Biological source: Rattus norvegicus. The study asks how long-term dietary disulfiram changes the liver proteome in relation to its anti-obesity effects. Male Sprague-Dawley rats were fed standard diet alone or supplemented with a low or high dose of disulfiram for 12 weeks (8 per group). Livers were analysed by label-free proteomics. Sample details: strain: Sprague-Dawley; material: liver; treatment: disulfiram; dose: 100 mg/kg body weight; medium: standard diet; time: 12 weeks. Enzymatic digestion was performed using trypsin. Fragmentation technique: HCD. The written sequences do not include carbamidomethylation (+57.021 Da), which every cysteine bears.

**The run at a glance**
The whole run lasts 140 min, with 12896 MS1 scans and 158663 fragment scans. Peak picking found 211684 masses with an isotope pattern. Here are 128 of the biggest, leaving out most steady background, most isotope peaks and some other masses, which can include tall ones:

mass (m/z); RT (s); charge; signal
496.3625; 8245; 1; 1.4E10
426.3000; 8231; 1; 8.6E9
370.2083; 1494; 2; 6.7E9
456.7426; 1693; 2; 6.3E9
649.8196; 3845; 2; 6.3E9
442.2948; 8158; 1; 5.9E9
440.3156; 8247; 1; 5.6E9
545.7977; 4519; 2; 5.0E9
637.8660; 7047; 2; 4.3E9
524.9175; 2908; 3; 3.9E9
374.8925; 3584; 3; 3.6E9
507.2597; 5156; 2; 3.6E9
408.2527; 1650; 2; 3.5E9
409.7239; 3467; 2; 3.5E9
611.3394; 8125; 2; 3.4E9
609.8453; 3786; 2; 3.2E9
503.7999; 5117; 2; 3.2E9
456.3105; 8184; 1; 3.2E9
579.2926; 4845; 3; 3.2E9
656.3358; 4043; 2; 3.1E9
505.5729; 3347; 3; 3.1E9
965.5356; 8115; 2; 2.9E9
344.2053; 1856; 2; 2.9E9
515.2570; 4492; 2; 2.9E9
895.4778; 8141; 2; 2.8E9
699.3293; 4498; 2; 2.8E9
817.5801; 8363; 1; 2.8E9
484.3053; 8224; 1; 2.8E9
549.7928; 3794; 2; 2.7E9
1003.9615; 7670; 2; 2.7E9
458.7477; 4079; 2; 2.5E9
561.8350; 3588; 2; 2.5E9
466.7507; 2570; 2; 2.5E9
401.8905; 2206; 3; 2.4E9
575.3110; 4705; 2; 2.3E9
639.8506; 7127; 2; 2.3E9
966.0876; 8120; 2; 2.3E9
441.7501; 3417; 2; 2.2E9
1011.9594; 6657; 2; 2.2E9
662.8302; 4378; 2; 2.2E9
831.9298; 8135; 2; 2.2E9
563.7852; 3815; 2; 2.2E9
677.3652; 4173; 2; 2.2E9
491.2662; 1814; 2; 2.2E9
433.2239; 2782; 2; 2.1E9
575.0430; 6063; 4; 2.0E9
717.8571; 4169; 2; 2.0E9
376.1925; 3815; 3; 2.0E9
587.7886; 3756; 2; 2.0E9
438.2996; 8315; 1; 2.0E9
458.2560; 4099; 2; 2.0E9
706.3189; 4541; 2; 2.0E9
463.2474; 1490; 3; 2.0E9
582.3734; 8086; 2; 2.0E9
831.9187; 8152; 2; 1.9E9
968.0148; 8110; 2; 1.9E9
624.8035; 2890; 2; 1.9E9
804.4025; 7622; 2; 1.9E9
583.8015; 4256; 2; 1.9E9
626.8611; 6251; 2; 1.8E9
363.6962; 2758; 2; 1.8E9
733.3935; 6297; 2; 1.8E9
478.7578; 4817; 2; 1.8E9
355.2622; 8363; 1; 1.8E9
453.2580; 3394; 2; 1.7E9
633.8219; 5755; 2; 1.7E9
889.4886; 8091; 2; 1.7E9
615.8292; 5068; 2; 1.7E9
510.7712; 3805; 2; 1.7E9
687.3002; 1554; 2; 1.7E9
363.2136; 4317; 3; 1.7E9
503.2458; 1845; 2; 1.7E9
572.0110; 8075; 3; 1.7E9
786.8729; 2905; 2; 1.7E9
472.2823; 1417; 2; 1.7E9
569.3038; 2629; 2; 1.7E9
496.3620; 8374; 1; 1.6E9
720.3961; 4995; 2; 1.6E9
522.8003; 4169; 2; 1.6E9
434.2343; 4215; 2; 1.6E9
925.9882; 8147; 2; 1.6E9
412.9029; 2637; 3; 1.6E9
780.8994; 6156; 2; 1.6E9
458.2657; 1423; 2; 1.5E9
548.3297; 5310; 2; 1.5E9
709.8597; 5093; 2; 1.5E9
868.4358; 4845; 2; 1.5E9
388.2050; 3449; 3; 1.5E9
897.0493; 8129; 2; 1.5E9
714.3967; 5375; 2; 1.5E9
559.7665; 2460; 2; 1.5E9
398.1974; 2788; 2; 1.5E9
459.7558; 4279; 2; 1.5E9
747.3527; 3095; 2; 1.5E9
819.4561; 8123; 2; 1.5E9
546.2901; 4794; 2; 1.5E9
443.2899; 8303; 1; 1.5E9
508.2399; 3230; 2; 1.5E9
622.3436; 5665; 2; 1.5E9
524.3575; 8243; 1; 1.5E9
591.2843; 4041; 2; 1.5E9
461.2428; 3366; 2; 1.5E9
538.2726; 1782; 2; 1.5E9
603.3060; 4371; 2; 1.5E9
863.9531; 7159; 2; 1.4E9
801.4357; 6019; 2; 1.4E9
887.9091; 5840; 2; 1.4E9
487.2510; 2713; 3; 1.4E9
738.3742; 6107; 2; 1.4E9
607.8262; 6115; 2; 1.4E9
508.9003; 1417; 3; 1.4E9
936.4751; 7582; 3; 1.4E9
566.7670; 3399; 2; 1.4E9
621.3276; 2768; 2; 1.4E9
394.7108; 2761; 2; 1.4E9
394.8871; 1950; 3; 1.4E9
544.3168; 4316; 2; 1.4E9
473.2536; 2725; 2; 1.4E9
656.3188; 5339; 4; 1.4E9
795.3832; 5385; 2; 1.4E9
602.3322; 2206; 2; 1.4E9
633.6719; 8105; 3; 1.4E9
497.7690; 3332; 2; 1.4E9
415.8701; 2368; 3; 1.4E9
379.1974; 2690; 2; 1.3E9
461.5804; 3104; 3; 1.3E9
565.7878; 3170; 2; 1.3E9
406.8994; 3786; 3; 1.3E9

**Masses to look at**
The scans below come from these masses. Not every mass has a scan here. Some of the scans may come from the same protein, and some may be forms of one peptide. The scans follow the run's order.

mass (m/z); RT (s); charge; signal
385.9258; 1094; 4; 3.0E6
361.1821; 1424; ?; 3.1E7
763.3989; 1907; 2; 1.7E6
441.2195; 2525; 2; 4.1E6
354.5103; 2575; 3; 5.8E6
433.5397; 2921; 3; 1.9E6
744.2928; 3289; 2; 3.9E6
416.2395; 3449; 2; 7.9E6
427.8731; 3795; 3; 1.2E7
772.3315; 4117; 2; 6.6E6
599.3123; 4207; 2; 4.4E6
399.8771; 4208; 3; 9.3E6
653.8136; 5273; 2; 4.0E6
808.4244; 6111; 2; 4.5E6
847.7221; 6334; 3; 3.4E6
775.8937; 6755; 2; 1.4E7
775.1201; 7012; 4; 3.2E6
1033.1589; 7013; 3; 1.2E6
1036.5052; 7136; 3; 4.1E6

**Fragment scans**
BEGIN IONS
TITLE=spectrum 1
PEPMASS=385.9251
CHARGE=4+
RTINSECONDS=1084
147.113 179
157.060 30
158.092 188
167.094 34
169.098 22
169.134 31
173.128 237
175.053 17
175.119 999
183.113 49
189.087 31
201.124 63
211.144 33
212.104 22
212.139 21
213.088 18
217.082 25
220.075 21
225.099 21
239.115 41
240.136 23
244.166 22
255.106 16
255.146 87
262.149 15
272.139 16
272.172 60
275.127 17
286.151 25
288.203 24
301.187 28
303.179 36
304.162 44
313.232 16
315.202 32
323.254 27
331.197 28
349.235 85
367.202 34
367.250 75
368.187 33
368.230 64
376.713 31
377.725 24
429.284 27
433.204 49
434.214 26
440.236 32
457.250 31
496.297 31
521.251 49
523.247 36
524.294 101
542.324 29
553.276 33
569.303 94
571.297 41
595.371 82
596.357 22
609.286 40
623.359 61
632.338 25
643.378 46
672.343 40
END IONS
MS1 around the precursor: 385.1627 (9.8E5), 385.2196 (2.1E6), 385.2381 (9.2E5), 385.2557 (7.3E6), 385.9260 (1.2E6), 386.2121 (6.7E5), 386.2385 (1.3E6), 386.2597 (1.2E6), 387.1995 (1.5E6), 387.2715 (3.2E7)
Interpretation: no confident match

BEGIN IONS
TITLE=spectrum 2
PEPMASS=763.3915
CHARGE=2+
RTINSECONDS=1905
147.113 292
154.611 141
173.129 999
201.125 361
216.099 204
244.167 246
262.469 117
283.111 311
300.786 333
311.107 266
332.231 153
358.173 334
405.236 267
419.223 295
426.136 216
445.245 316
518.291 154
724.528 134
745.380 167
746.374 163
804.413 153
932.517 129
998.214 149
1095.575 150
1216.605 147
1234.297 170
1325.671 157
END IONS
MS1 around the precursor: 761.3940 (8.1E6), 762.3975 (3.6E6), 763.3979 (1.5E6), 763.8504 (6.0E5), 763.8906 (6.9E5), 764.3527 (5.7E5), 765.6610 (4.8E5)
Interpretation: TVTEYKVEEDGKK 99%
Protein: Eukaryotic translation initiation factor 3 subunit G (Eif3g, Q5RK09)
Peak identities:
m/z 147.11: y1
m/z 173.13: a2
m/z 201.13: b2
m/z 332.23: y3
m/z 804.41: y7
m/z 932.52: y8
m/z 1095.58: y9
m/z 1325.67: y11

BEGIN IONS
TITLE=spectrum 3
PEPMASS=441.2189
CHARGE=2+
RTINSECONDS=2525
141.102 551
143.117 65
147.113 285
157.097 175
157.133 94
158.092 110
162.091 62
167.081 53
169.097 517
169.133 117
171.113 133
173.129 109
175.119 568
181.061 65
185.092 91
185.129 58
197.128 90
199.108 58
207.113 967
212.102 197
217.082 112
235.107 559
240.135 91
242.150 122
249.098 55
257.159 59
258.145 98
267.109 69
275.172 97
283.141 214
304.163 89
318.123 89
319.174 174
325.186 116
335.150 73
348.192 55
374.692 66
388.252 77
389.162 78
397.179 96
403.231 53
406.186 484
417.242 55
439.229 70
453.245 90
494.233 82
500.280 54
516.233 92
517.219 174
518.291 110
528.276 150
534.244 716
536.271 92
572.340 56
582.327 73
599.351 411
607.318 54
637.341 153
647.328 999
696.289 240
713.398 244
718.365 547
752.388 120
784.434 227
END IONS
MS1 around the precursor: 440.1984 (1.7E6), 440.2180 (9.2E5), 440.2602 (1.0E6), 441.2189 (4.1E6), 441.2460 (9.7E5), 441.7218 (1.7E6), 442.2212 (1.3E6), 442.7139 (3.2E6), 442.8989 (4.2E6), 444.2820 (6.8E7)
Interpretation: YALQACR 99%
Protein: Macrophage mannose receptor 1 (Mrc1, D3ZD31)
Peak identities:
m/z 157.13: AL-CO internal
m/z 158.09: y1-NH3
m/z 175.12: y1
m/z 185.13: AL internal
m/z 207.11: a2
m/z 235.11: b2
m/z 242.15: LQ internal
m/z 318.12: y2-NH3
m/z 335.15: y2
m/z 348.19: b3
m/z 389.16: y3-NH3
m/z 406.19: y3
m/z 516.23: y4-H2O
m/z 517.22: y4-NH3
m/z 534.24: y4
m/z 647.33: y5
m/z 718.37: y6

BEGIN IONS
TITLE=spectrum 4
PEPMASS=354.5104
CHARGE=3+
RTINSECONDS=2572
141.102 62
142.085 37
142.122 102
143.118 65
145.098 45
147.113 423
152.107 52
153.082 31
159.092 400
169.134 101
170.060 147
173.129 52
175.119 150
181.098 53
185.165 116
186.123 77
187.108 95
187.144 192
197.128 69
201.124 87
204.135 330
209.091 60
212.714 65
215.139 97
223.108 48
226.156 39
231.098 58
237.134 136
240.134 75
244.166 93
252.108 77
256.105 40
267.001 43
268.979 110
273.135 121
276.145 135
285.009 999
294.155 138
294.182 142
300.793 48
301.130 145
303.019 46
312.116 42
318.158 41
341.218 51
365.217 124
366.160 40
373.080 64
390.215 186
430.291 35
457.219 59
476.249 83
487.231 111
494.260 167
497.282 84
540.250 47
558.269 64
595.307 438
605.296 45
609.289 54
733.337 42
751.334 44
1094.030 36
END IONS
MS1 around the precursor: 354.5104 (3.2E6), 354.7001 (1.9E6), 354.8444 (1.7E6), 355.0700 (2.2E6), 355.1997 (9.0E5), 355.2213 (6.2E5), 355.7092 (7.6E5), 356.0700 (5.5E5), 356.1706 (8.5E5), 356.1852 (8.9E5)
Interpretation: GVHYTNWGK 99%
Protein: Macrophage mannose receptor 1 (Mrc1, D3ZD31)
Peak identities:
m/z 147.11: y1
m/z 159.09: immonium W
m/z 186.12: y2-H2O
m/z 187.11: y2-NH3
m/z 204.14: y2
m/z 276.15: b3-H2O
m/z 294.16: b3
m/z 390.22: y3
m/z 457.22: b4
m/z 487.23: y4-NH3
m/z 540.25: b5-H2O
m/z 558.27: b5
m/z 605.30: y5
m/z 751.33: y6-NH3

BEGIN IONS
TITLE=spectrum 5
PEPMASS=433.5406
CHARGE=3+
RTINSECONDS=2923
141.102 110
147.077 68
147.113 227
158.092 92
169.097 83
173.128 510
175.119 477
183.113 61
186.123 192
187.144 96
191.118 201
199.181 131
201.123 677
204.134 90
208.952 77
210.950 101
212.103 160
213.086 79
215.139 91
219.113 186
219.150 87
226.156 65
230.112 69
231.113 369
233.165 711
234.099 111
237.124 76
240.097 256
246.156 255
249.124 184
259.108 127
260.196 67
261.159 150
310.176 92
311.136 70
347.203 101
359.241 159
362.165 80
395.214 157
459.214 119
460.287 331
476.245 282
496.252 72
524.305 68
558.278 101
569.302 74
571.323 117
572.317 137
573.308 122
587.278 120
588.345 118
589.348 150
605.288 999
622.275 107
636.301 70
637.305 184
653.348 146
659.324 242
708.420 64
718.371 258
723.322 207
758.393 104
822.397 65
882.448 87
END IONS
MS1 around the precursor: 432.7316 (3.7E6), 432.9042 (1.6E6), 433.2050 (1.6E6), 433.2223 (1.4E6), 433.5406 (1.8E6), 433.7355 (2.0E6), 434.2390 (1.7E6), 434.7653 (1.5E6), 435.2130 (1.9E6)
Interpretation: EQAFVTYHM(+15.99)R with an M+1 precursor 65%
Protein: Macrophage mannose receptor 1 (Mrc1, D3ZD31), if the peptide is right
Peak identities:
m/z 158.09: y1-NH3
m/z 175.12: y1
m/z 230.11: y3 2+
m/z 240.10: b2-H2O
m/z 311.14: b3-H2O
m/z 362.17: y5 2+
m/z 395.21: y3-CH4SO
m/z 459.21: y3
m/z 558.28: y4-CH4SO
m/z 622.28: y4
m/z 659.32: y5-CH4SO
m/z 723.32: y5
m/z 758.39: y6-CH4SO
m/z 822.40: y6

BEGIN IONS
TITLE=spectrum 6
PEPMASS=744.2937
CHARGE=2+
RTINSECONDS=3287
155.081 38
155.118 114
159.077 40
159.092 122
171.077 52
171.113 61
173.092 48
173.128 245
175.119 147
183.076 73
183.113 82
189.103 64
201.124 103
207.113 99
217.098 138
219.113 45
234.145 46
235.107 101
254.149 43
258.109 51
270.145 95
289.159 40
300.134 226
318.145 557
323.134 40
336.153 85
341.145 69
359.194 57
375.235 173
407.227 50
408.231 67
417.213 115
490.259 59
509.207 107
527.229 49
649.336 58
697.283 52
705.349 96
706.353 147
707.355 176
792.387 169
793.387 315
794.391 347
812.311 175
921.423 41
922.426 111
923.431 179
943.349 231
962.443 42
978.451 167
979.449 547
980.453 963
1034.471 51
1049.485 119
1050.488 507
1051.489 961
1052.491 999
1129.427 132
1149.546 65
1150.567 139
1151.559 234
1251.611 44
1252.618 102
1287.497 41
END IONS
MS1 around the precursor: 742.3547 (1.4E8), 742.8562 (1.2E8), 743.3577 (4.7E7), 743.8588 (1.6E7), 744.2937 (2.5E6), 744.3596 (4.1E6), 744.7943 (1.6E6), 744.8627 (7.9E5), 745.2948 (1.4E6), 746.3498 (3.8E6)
Interpretation: EAGTWMDSTCDSK 90%
Protein: Macrophage mannose receptor 1 (Mrc1, D3ZD31)
Peak identities:
m/z 159.09: immonium W
m/z 173.09: a2
m/z 183.08: b2-H2O
m/z 234.15: y2
m/z 258.11: b3
m/z 341.15: b4-H2O
m/z 509.21: y4
m/z 527.23: b5-H2O
m/z 697.28: y6
m/z 812.31: y7
m/z 943.35: y8
m/z 1129.43: y9
m/z 1287.50: y11

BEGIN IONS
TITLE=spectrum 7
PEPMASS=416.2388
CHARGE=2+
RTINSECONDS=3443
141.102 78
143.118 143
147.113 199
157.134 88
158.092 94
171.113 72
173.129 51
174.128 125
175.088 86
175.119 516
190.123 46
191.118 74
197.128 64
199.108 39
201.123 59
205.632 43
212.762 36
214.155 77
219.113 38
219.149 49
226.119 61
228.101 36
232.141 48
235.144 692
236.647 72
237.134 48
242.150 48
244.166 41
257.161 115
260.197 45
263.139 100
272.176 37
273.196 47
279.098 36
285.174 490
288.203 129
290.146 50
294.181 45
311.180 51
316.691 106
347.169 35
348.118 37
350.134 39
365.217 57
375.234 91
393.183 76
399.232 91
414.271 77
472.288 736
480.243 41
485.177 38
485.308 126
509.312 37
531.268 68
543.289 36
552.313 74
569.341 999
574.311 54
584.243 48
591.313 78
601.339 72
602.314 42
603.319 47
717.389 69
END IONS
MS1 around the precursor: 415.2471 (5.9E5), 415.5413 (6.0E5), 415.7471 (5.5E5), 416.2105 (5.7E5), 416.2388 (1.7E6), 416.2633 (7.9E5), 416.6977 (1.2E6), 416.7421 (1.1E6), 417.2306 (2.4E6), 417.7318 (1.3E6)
Interpretation: YVPPSLR 70% / YVPPSIR 10%
Protein: Eukaryotic translation initiation factor 3 subunit G (Eif3g, Q5RK09), if the peptide is right
Peak identities under the best match:
m/z 158.09: y1-NH3
m/z 173.13: SL-CO internal
m/z 175.12: y1
m/z 197.13: VP internal
m/z 201.12: SL internal
m/z 235.14: a2
m/z 236.65: y4 2+
m/z 263.14: b2
m/z 285.17: y5 2+
m/z 288.20: y2
m/z 375.23: y3
m/z 472.29: y4
m/z 552.31: y5-NH3
m/z 569.34: y5
Likely interfering peptide: RPGYGAYDAFK (3+, m/z 415.54): y1 147.11, y2 294.18, b3 311.18, y3 365.22, y4 480.24, b5 531.27

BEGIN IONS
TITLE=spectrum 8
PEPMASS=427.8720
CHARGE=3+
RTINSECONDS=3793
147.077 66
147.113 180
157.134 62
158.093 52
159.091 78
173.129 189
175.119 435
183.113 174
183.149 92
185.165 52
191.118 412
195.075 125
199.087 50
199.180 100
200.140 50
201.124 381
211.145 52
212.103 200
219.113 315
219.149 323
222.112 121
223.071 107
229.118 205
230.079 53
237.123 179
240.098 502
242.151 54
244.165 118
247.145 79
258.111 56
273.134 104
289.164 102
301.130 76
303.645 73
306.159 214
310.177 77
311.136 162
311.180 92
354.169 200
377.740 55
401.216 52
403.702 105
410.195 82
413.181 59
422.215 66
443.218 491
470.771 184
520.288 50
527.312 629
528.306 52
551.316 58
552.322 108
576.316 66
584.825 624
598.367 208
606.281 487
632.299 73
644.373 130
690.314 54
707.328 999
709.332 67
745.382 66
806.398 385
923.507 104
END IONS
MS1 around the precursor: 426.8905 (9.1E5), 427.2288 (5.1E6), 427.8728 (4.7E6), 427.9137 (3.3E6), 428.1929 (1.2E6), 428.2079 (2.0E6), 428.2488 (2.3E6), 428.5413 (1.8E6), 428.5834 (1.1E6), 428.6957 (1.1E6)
Interpretation: EQAFVTYHMR 99%
Protein: Macrophage mannose receptor 1 (Mrc1, D3ZD31)
Peak identities:
m/z 158.09: y1-NH3
m/z 175.12: y1
m/z 222.11: y3 2+
m/z 240.10: b2-H2O
m/z 258.11: b2
m/z 303.65: y4 2+
m/z 306.16: y2
m/z 311.14: b3-H2O
m/z 354.17: y5 2+
m/z 403.70: y6 2+
m/z 443.22: y3
m/z 606.28: y4
m/z 707.33: y5
m/z 806.40: y6

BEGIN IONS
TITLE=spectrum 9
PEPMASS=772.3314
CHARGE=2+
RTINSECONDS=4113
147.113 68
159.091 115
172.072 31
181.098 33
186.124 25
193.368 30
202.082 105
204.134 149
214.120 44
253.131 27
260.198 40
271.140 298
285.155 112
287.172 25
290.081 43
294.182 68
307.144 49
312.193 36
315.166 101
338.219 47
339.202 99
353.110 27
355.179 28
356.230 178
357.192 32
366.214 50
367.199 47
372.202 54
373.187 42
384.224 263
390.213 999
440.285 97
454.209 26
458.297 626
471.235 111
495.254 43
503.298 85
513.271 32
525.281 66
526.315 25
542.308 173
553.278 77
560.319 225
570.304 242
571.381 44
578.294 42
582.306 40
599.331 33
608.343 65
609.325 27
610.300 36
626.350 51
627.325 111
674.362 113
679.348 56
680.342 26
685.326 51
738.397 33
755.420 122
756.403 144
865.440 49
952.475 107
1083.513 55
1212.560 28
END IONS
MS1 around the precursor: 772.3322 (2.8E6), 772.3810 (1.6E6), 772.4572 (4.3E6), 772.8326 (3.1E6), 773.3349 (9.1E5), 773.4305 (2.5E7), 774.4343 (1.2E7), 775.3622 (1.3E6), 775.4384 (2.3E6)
Interpretation: GNCEMSSVTGTLCK 90%
Protein: CD302 antigen (Cd302, Q5FVR3)
Peak identities:
m/z 147.11: y1
m/z 172.07: b2
m/z 307.14: y2
m/z 578.29: y5
m/z 679.35: y6
m/z 865.44: y8
m/z 952.48: y9
m/z 1083.51: y10
m/z 1212.56: y11

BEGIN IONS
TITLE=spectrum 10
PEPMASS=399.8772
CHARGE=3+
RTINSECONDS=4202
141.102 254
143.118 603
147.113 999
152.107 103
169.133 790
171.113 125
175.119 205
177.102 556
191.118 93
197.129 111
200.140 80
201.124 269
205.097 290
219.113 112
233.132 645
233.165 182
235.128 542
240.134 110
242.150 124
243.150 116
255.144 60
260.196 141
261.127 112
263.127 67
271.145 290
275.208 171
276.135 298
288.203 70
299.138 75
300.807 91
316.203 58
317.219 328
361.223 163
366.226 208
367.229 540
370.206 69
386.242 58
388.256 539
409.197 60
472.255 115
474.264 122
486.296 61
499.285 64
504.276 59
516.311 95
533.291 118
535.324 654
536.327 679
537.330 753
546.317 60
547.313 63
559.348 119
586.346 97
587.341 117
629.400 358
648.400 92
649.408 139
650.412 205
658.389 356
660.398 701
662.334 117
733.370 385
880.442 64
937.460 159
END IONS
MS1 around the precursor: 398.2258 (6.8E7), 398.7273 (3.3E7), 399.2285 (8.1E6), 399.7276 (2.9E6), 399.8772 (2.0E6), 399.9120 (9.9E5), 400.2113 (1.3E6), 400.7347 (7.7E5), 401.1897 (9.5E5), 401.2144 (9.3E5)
Interpretation: IFGFAEEEKK 99%
Protein: Macrophage mannose receptor 1 (Mrc1, D3ZD31)
Peak identities:
m/z 147.11: y1
m/z 233.17: a2
m/z 243.15: b2-H2O
m/z 275.21: y2
m/z 386.24: y3-H2O
m/z 533.29: y4
m/z 662.33: y5
m/z 733.37: y6
m/z 880.44: y7
m/z 937.46: y8

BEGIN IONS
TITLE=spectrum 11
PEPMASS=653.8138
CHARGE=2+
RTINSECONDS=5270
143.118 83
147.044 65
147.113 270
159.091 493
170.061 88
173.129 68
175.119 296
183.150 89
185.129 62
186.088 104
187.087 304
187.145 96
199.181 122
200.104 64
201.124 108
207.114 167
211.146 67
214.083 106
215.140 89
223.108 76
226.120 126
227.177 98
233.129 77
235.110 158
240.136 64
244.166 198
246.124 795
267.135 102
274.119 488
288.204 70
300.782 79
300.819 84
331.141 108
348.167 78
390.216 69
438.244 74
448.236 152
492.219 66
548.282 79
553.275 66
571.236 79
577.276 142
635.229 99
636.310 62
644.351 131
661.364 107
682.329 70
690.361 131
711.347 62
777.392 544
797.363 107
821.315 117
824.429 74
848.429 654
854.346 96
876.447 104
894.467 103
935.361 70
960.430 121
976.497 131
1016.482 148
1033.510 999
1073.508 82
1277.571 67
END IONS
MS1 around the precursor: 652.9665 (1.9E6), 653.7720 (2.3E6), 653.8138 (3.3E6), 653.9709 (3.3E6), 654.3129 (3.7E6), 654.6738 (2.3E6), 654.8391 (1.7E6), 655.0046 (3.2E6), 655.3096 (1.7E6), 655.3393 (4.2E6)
Interpretation: SWGQASLECLR 99%
Protein: Macrophage mannose receptor 1 (Mrc1, D3ZD31)
Peak identities:
m/z 159.09: immonium W
m/z 173.13: SL-CO internal
m/z 175.12: y1
m/z 186.09: GQ internal
m/z 200.10: QA internal
m/z 201.12: SL internal
m/z 246.12: a2
m/z 274.12: b2
m/z 288.20: y2
m/z 331.14: b3
m/z 448.24: y3
m/z 577.28: y4
m/z 690.36: y5
m/z 777.39: y6
m/z 848.43: y7
m/z 976.50: y8
m/z 1016.48: y9-NH3
m/z 1033.51: y9

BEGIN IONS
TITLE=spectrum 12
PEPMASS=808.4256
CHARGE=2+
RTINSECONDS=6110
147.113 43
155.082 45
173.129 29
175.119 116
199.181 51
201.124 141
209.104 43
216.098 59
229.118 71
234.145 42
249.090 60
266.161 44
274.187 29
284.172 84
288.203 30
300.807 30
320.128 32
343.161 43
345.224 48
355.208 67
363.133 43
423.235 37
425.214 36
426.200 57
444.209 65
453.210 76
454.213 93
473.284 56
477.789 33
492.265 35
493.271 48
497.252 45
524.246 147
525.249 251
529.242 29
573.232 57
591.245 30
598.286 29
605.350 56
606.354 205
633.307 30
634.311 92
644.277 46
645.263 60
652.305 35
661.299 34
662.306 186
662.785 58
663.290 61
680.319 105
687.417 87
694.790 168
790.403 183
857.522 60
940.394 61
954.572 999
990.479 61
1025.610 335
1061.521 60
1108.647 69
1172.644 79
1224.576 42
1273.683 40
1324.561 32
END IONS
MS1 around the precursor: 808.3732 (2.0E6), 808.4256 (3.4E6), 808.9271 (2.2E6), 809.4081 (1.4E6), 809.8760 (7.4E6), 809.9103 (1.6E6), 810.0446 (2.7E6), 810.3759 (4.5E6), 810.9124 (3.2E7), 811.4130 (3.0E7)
Interpretation: DLNTM(+15.99)APGLTIQAVR 99%
Protein: Erlin-1 (Erlin1, B1WBY7)
Peak identities:
m/z 155.08: PG internal
m/z 175.12: y1
m/z 201.12: a2
m/z 216.10: NT internal
m/z 229.12: b2
m/z 249.09: TM(+15.99) internal
m/z 274.19: y2
m/z 320.13: TM(+15.99)A internal
m/z 343.16: b3
m/z 345.22: y3
m/z 363.13: NTM(+15.99) internal
m/z 426.20: b4-H2O
m/z 444.21: b4
m/z 473.28: y4
m/z 477.79: y9 2+
m/z 573.23: b5-H2O
m/z 591.25: b5
m/z 598.29: b6-CH4SO
m/z 644.28: b6-H2O
m/z 687.42: y6
m/z 857.52: y8
m/z 954.57: y9
m/z 1025.61: y10
m/z 1108.65: y11-CH4SO
m/z 1172.64: y11
m/z 1273.68: y12

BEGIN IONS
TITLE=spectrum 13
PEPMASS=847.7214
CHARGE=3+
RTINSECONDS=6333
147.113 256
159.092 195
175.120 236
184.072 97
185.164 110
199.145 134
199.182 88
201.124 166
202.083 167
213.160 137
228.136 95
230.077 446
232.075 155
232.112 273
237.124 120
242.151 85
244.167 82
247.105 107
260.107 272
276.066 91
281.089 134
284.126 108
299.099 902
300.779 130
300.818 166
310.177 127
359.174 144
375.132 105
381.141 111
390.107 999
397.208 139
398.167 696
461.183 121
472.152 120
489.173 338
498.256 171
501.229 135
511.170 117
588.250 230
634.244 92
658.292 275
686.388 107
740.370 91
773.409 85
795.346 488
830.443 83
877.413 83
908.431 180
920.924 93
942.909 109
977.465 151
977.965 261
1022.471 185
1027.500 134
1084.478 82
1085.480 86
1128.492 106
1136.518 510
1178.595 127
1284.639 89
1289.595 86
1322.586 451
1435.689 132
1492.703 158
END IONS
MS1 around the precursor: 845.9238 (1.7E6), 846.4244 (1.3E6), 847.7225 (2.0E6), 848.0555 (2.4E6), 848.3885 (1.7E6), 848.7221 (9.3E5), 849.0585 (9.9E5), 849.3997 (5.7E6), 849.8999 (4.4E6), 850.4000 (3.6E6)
Interpretation: NDCVVLSSSSGLWNNIHCTSYK 99%
Protein: Macrophage mannose receptor 1 (Mrc1, D3ZD31)
Peak identities:
m/z 147.11: y1
m/z 159.09: immonium W
m/z 185.16: VL-CO internal
m/z 199.15: VV internal
m/z 201.12: LS internal
m/z 202.08: a2
m/z 213.16: VL internal
m/z 228.14: NI internal
m/z 230.08: b2
m/z 232.11: CV-CO internal
m/z 260.11: CV internal
m/z 276.07: DC internal
m/z 310.18: y2
m/z 359.17: CVV internal
m/z 375.13: DCV internal
m/z 390.11: b3
m/z 397.21: y3
m/z 461.18: a4
m/z 472.15: b4-NH3
m/z 489.17: b4
m/z 498.26: y4
m/z 588.25: b5
m/z 658.29: y5
m/z 795.35: y6
m/z 877.41: y15 2+
m/z 908.43: y7
m/z 920.92: y16 2+
m/z 977.47: y17 2+
m/z 977.97: y17 2+ 13C
m/z 1022.47: y8
m/z 1136.52: y9
m/z 1322.59: y10
m/z 1435.69: y11
m/z 1492.70: y12

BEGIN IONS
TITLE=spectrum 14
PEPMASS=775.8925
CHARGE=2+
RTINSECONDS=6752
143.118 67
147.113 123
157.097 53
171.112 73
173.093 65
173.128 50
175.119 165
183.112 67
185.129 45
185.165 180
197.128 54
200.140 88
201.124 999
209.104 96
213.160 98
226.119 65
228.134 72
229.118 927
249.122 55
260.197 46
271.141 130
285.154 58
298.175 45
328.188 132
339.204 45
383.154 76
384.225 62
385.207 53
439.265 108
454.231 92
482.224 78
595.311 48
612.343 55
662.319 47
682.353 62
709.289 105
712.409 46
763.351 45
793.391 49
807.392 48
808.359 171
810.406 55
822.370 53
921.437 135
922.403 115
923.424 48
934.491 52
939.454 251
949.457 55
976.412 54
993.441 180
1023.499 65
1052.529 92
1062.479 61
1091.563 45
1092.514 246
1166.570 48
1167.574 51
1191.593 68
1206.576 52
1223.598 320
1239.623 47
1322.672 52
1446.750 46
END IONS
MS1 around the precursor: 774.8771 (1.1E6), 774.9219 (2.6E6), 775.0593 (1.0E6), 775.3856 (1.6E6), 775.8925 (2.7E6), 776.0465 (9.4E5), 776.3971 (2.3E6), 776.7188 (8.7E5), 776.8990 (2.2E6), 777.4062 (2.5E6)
Interpretation: DLVGNIEQNEHAVI 99%
Protein: Macrophage mannose receptor 1 (Mrc1, D3ZD31)
Peak identities:
m/z 143.12: AV-CO internal
m/z 157.10: VG internal
m/z 171.11: AV internal
m/z 200.14: NI-CO internal
m/z 201.12: a2
m/z 209.10: HA internal
m/z 213.16: y2-H2O
m/z 228.13: NI internal
m/z 229.12: b2
m/z 271.14: VGN internal
m/z 285.15: GNI internal
m/z 328.19: b3
m/z 384.23: LVGN internal
m/z 385.21: b4
m/z 439.27: y4
m/z 482.22: b5-NH3
m/z 595.31: b6-NH3
m/z 612.34: b6
m/z 682.35: y6
m/z 793.39: y7-NH3
m/z 810.41: y7
m/z 921.44: y8-H2O
m/z 939.45: y8
m/z 1052.53: y9
m/z 1166.57: y10
m/z 1167.57: y10 13C
m/z 1206.58: y11-NH3
m/z 1223.60: y11
m/z 1322.67: y12

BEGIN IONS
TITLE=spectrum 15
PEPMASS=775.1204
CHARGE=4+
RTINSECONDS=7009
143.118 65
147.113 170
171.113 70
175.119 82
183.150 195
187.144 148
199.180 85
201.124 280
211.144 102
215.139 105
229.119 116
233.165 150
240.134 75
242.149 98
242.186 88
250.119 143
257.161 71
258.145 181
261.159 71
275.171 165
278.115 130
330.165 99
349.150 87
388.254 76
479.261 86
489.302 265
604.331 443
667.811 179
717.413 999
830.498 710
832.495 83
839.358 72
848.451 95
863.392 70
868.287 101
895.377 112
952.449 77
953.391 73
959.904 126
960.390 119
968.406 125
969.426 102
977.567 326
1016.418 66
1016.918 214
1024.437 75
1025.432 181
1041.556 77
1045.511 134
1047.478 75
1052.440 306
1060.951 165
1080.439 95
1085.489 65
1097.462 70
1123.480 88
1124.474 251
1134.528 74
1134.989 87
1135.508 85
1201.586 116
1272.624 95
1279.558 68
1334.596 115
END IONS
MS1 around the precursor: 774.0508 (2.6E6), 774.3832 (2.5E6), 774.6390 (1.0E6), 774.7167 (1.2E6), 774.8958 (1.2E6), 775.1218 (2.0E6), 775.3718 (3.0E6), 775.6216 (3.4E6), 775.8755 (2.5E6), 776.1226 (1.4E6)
Interpretation: QCTDHGADLVSIHNEEENAFILDTLQK 90%
Protein: CD302 antigen (Cd302, Q5FVR3)
Peak identities:
m/z 147.11: y1
m/z 187.14: TL-CO internal
m/z 201.12: SI internal
m/z 215.14: TL internal
m/z 229.12: DL internal
m/z 233.17: FI-CO internal
m/z 242.15: LQ internal
m/z 257.16: y2-H2O
m/z 258.15: y2-NH3
m/z 261.16: FI internal
m/z 275.17: y2
m/z 330.17: LDT internal
m/z 388.25: y3
m/z 489.30: y4
m/z 604.33: y5
m/z 717.41: y6
m/z 830.50: y7
m/z 839.36: b15 2+
m/z 868.29: b8-NH3
m/z 895.38: b16-NH3 2+
m/z 959.90: b17-NH3 2+
m/z 968.41: b17 2+
m/z 977.57: y8
m/z 1016.42: b18-H2O 2+
m/z 1016.92: b18-NH3 2+
m/z 1025.43: b18 2+
m/z 1052.44: b19-NH3 2+
m/z 1060.95: b19 2+
m/z 1080.44: b10-NH3
m/z 1097.46: b10

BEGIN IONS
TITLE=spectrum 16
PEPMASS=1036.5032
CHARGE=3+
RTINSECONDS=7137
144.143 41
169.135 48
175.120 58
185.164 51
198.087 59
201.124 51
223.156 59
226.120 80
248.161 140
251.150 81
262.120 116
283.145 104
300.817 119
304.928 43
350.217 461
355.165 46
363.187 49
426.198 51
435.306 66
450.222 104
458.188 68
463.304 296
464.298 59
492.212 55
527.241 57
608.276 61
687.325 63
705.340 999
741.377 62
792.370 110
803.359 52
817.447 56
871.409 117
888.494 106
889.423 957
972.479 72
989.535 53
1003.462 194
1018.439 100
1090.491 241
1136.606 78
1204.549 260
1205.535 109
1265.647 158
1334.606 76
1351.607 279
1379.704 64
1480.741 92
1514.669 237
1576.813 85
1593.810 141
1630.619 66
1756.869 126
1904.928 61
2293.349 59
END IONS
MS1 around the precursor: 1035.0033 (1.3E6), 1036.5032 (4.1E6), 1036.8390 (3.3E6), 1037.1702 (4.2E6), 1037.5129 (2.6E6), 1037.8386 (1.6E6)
Interpretation: VLHIPQEATFENTLYFNSNPSPGTSDTK 99%
Protein: Macrophage mannose receptor 1 (Mrc1, D3ZD31)
Peak identities:
m/z 185.16: a2
m/z 223.16: LH-CO internal
m/z 226.12: PQ internal
m/z 248.16: y2
m/z 251.15: LH internal
m/z 262.12: FN internal
m/z 350.22: b3
m/z 363.19: y3
m/z 426.20: PQEA internal
m/z 435.31: a4
m/z 450.22: y4
m/z 458.19: PGTSD internal
m/z 463.30: b4
m/z 527.24: PQEAT internal
m/z 687.33: y7-H2O
m/z 705.34: y7
m/z 792.37: y8
m/z 817.45: b7
m/z 871.41: y9-H2O
m/z 888.49: b8
m/z 889.42: y9
m/z 989.54: b9
m/z 1003.46: y10
m/z 1090.49: y11
m/z 1136.61: b10
m/z 1204.55: y12
m/z 1265.65: b11
m/z 1334.61: y13-NH3
m/z 1351.61: y13
m/z 1379.70: b12
m/z 1480.74: b13
m/z 1514.67: y14
m/z 1576.81: b14-NH3
m/z 1593.81: b14
m/z 1756.87: b15

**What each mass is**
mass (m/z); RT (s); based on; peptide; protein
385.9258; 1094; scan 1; unlabelled; -
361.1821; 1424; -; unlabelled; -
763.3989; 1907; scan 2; TVTEYKVEEDGKK; Eif3g
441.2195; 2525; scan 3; YALQACR; Mrc1
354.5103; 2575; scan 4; GVHYTNWGK; Mrc1
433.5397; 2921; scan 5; EQAFVTYHM(+15.99)R with an M+1 precursor (uncertain); Mrc1, if the peptide is right
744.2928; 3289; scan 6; EAGTWMDSTCDSK; Mrc1
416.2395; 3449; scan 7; YVPPSLR (uncertain); Eif3g, if the peptide is right
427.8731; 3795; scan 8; EQAFVTYHMR; Mrc1
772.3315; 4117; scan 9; GNCEMSSVTGTLCK; Cd302
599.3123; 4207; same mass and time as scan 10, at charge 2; IFGFAEEEKK; Mrc1
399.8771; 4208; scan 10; IFGFAEEEKK; Mrc1
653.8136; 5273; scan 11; SWGQASLECLR; Mrc1
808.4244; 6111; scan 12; DLNTM(+15.99)APGLTIQAVR; Erlin1
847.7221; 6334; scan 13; NDCVVLSSSSGLWNNIHCTSYK; Mrc1
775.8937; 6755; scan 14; DLVGNIEQNEHAVI; Mrc1
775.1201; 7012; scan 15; QCTDHGADLVSIHNEEENAFILDTLQK; Cd302
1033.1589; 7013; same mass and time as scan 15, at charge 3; QCTDHGADLVSIHNEEENAFILDTLQK; Cd302
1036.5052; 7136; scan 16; VLHIPQEATFENTLYFNSNPSPGTSDTK; Mrc1

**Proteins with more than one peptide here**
- Scans 3, 4, 6, 8, 10, 11, 13, 14 and 16: 9 peptides of Macrophage mannose receptor 1 (Mrc1, D3ZD31). These scans cover residues 393-399, 965-974, 998-1007, 1033-1041, 1068-1080, 1261-1271, 1336-1357 and 1422-1463 of its 1463 residues. Scan 5 may belong here too.
- Scans 9 and 15: 2 peptides of CD302 antigen (Cd302, Q5FVR3). These scans cover residues 53-79 and 138-151 of its 228 residues.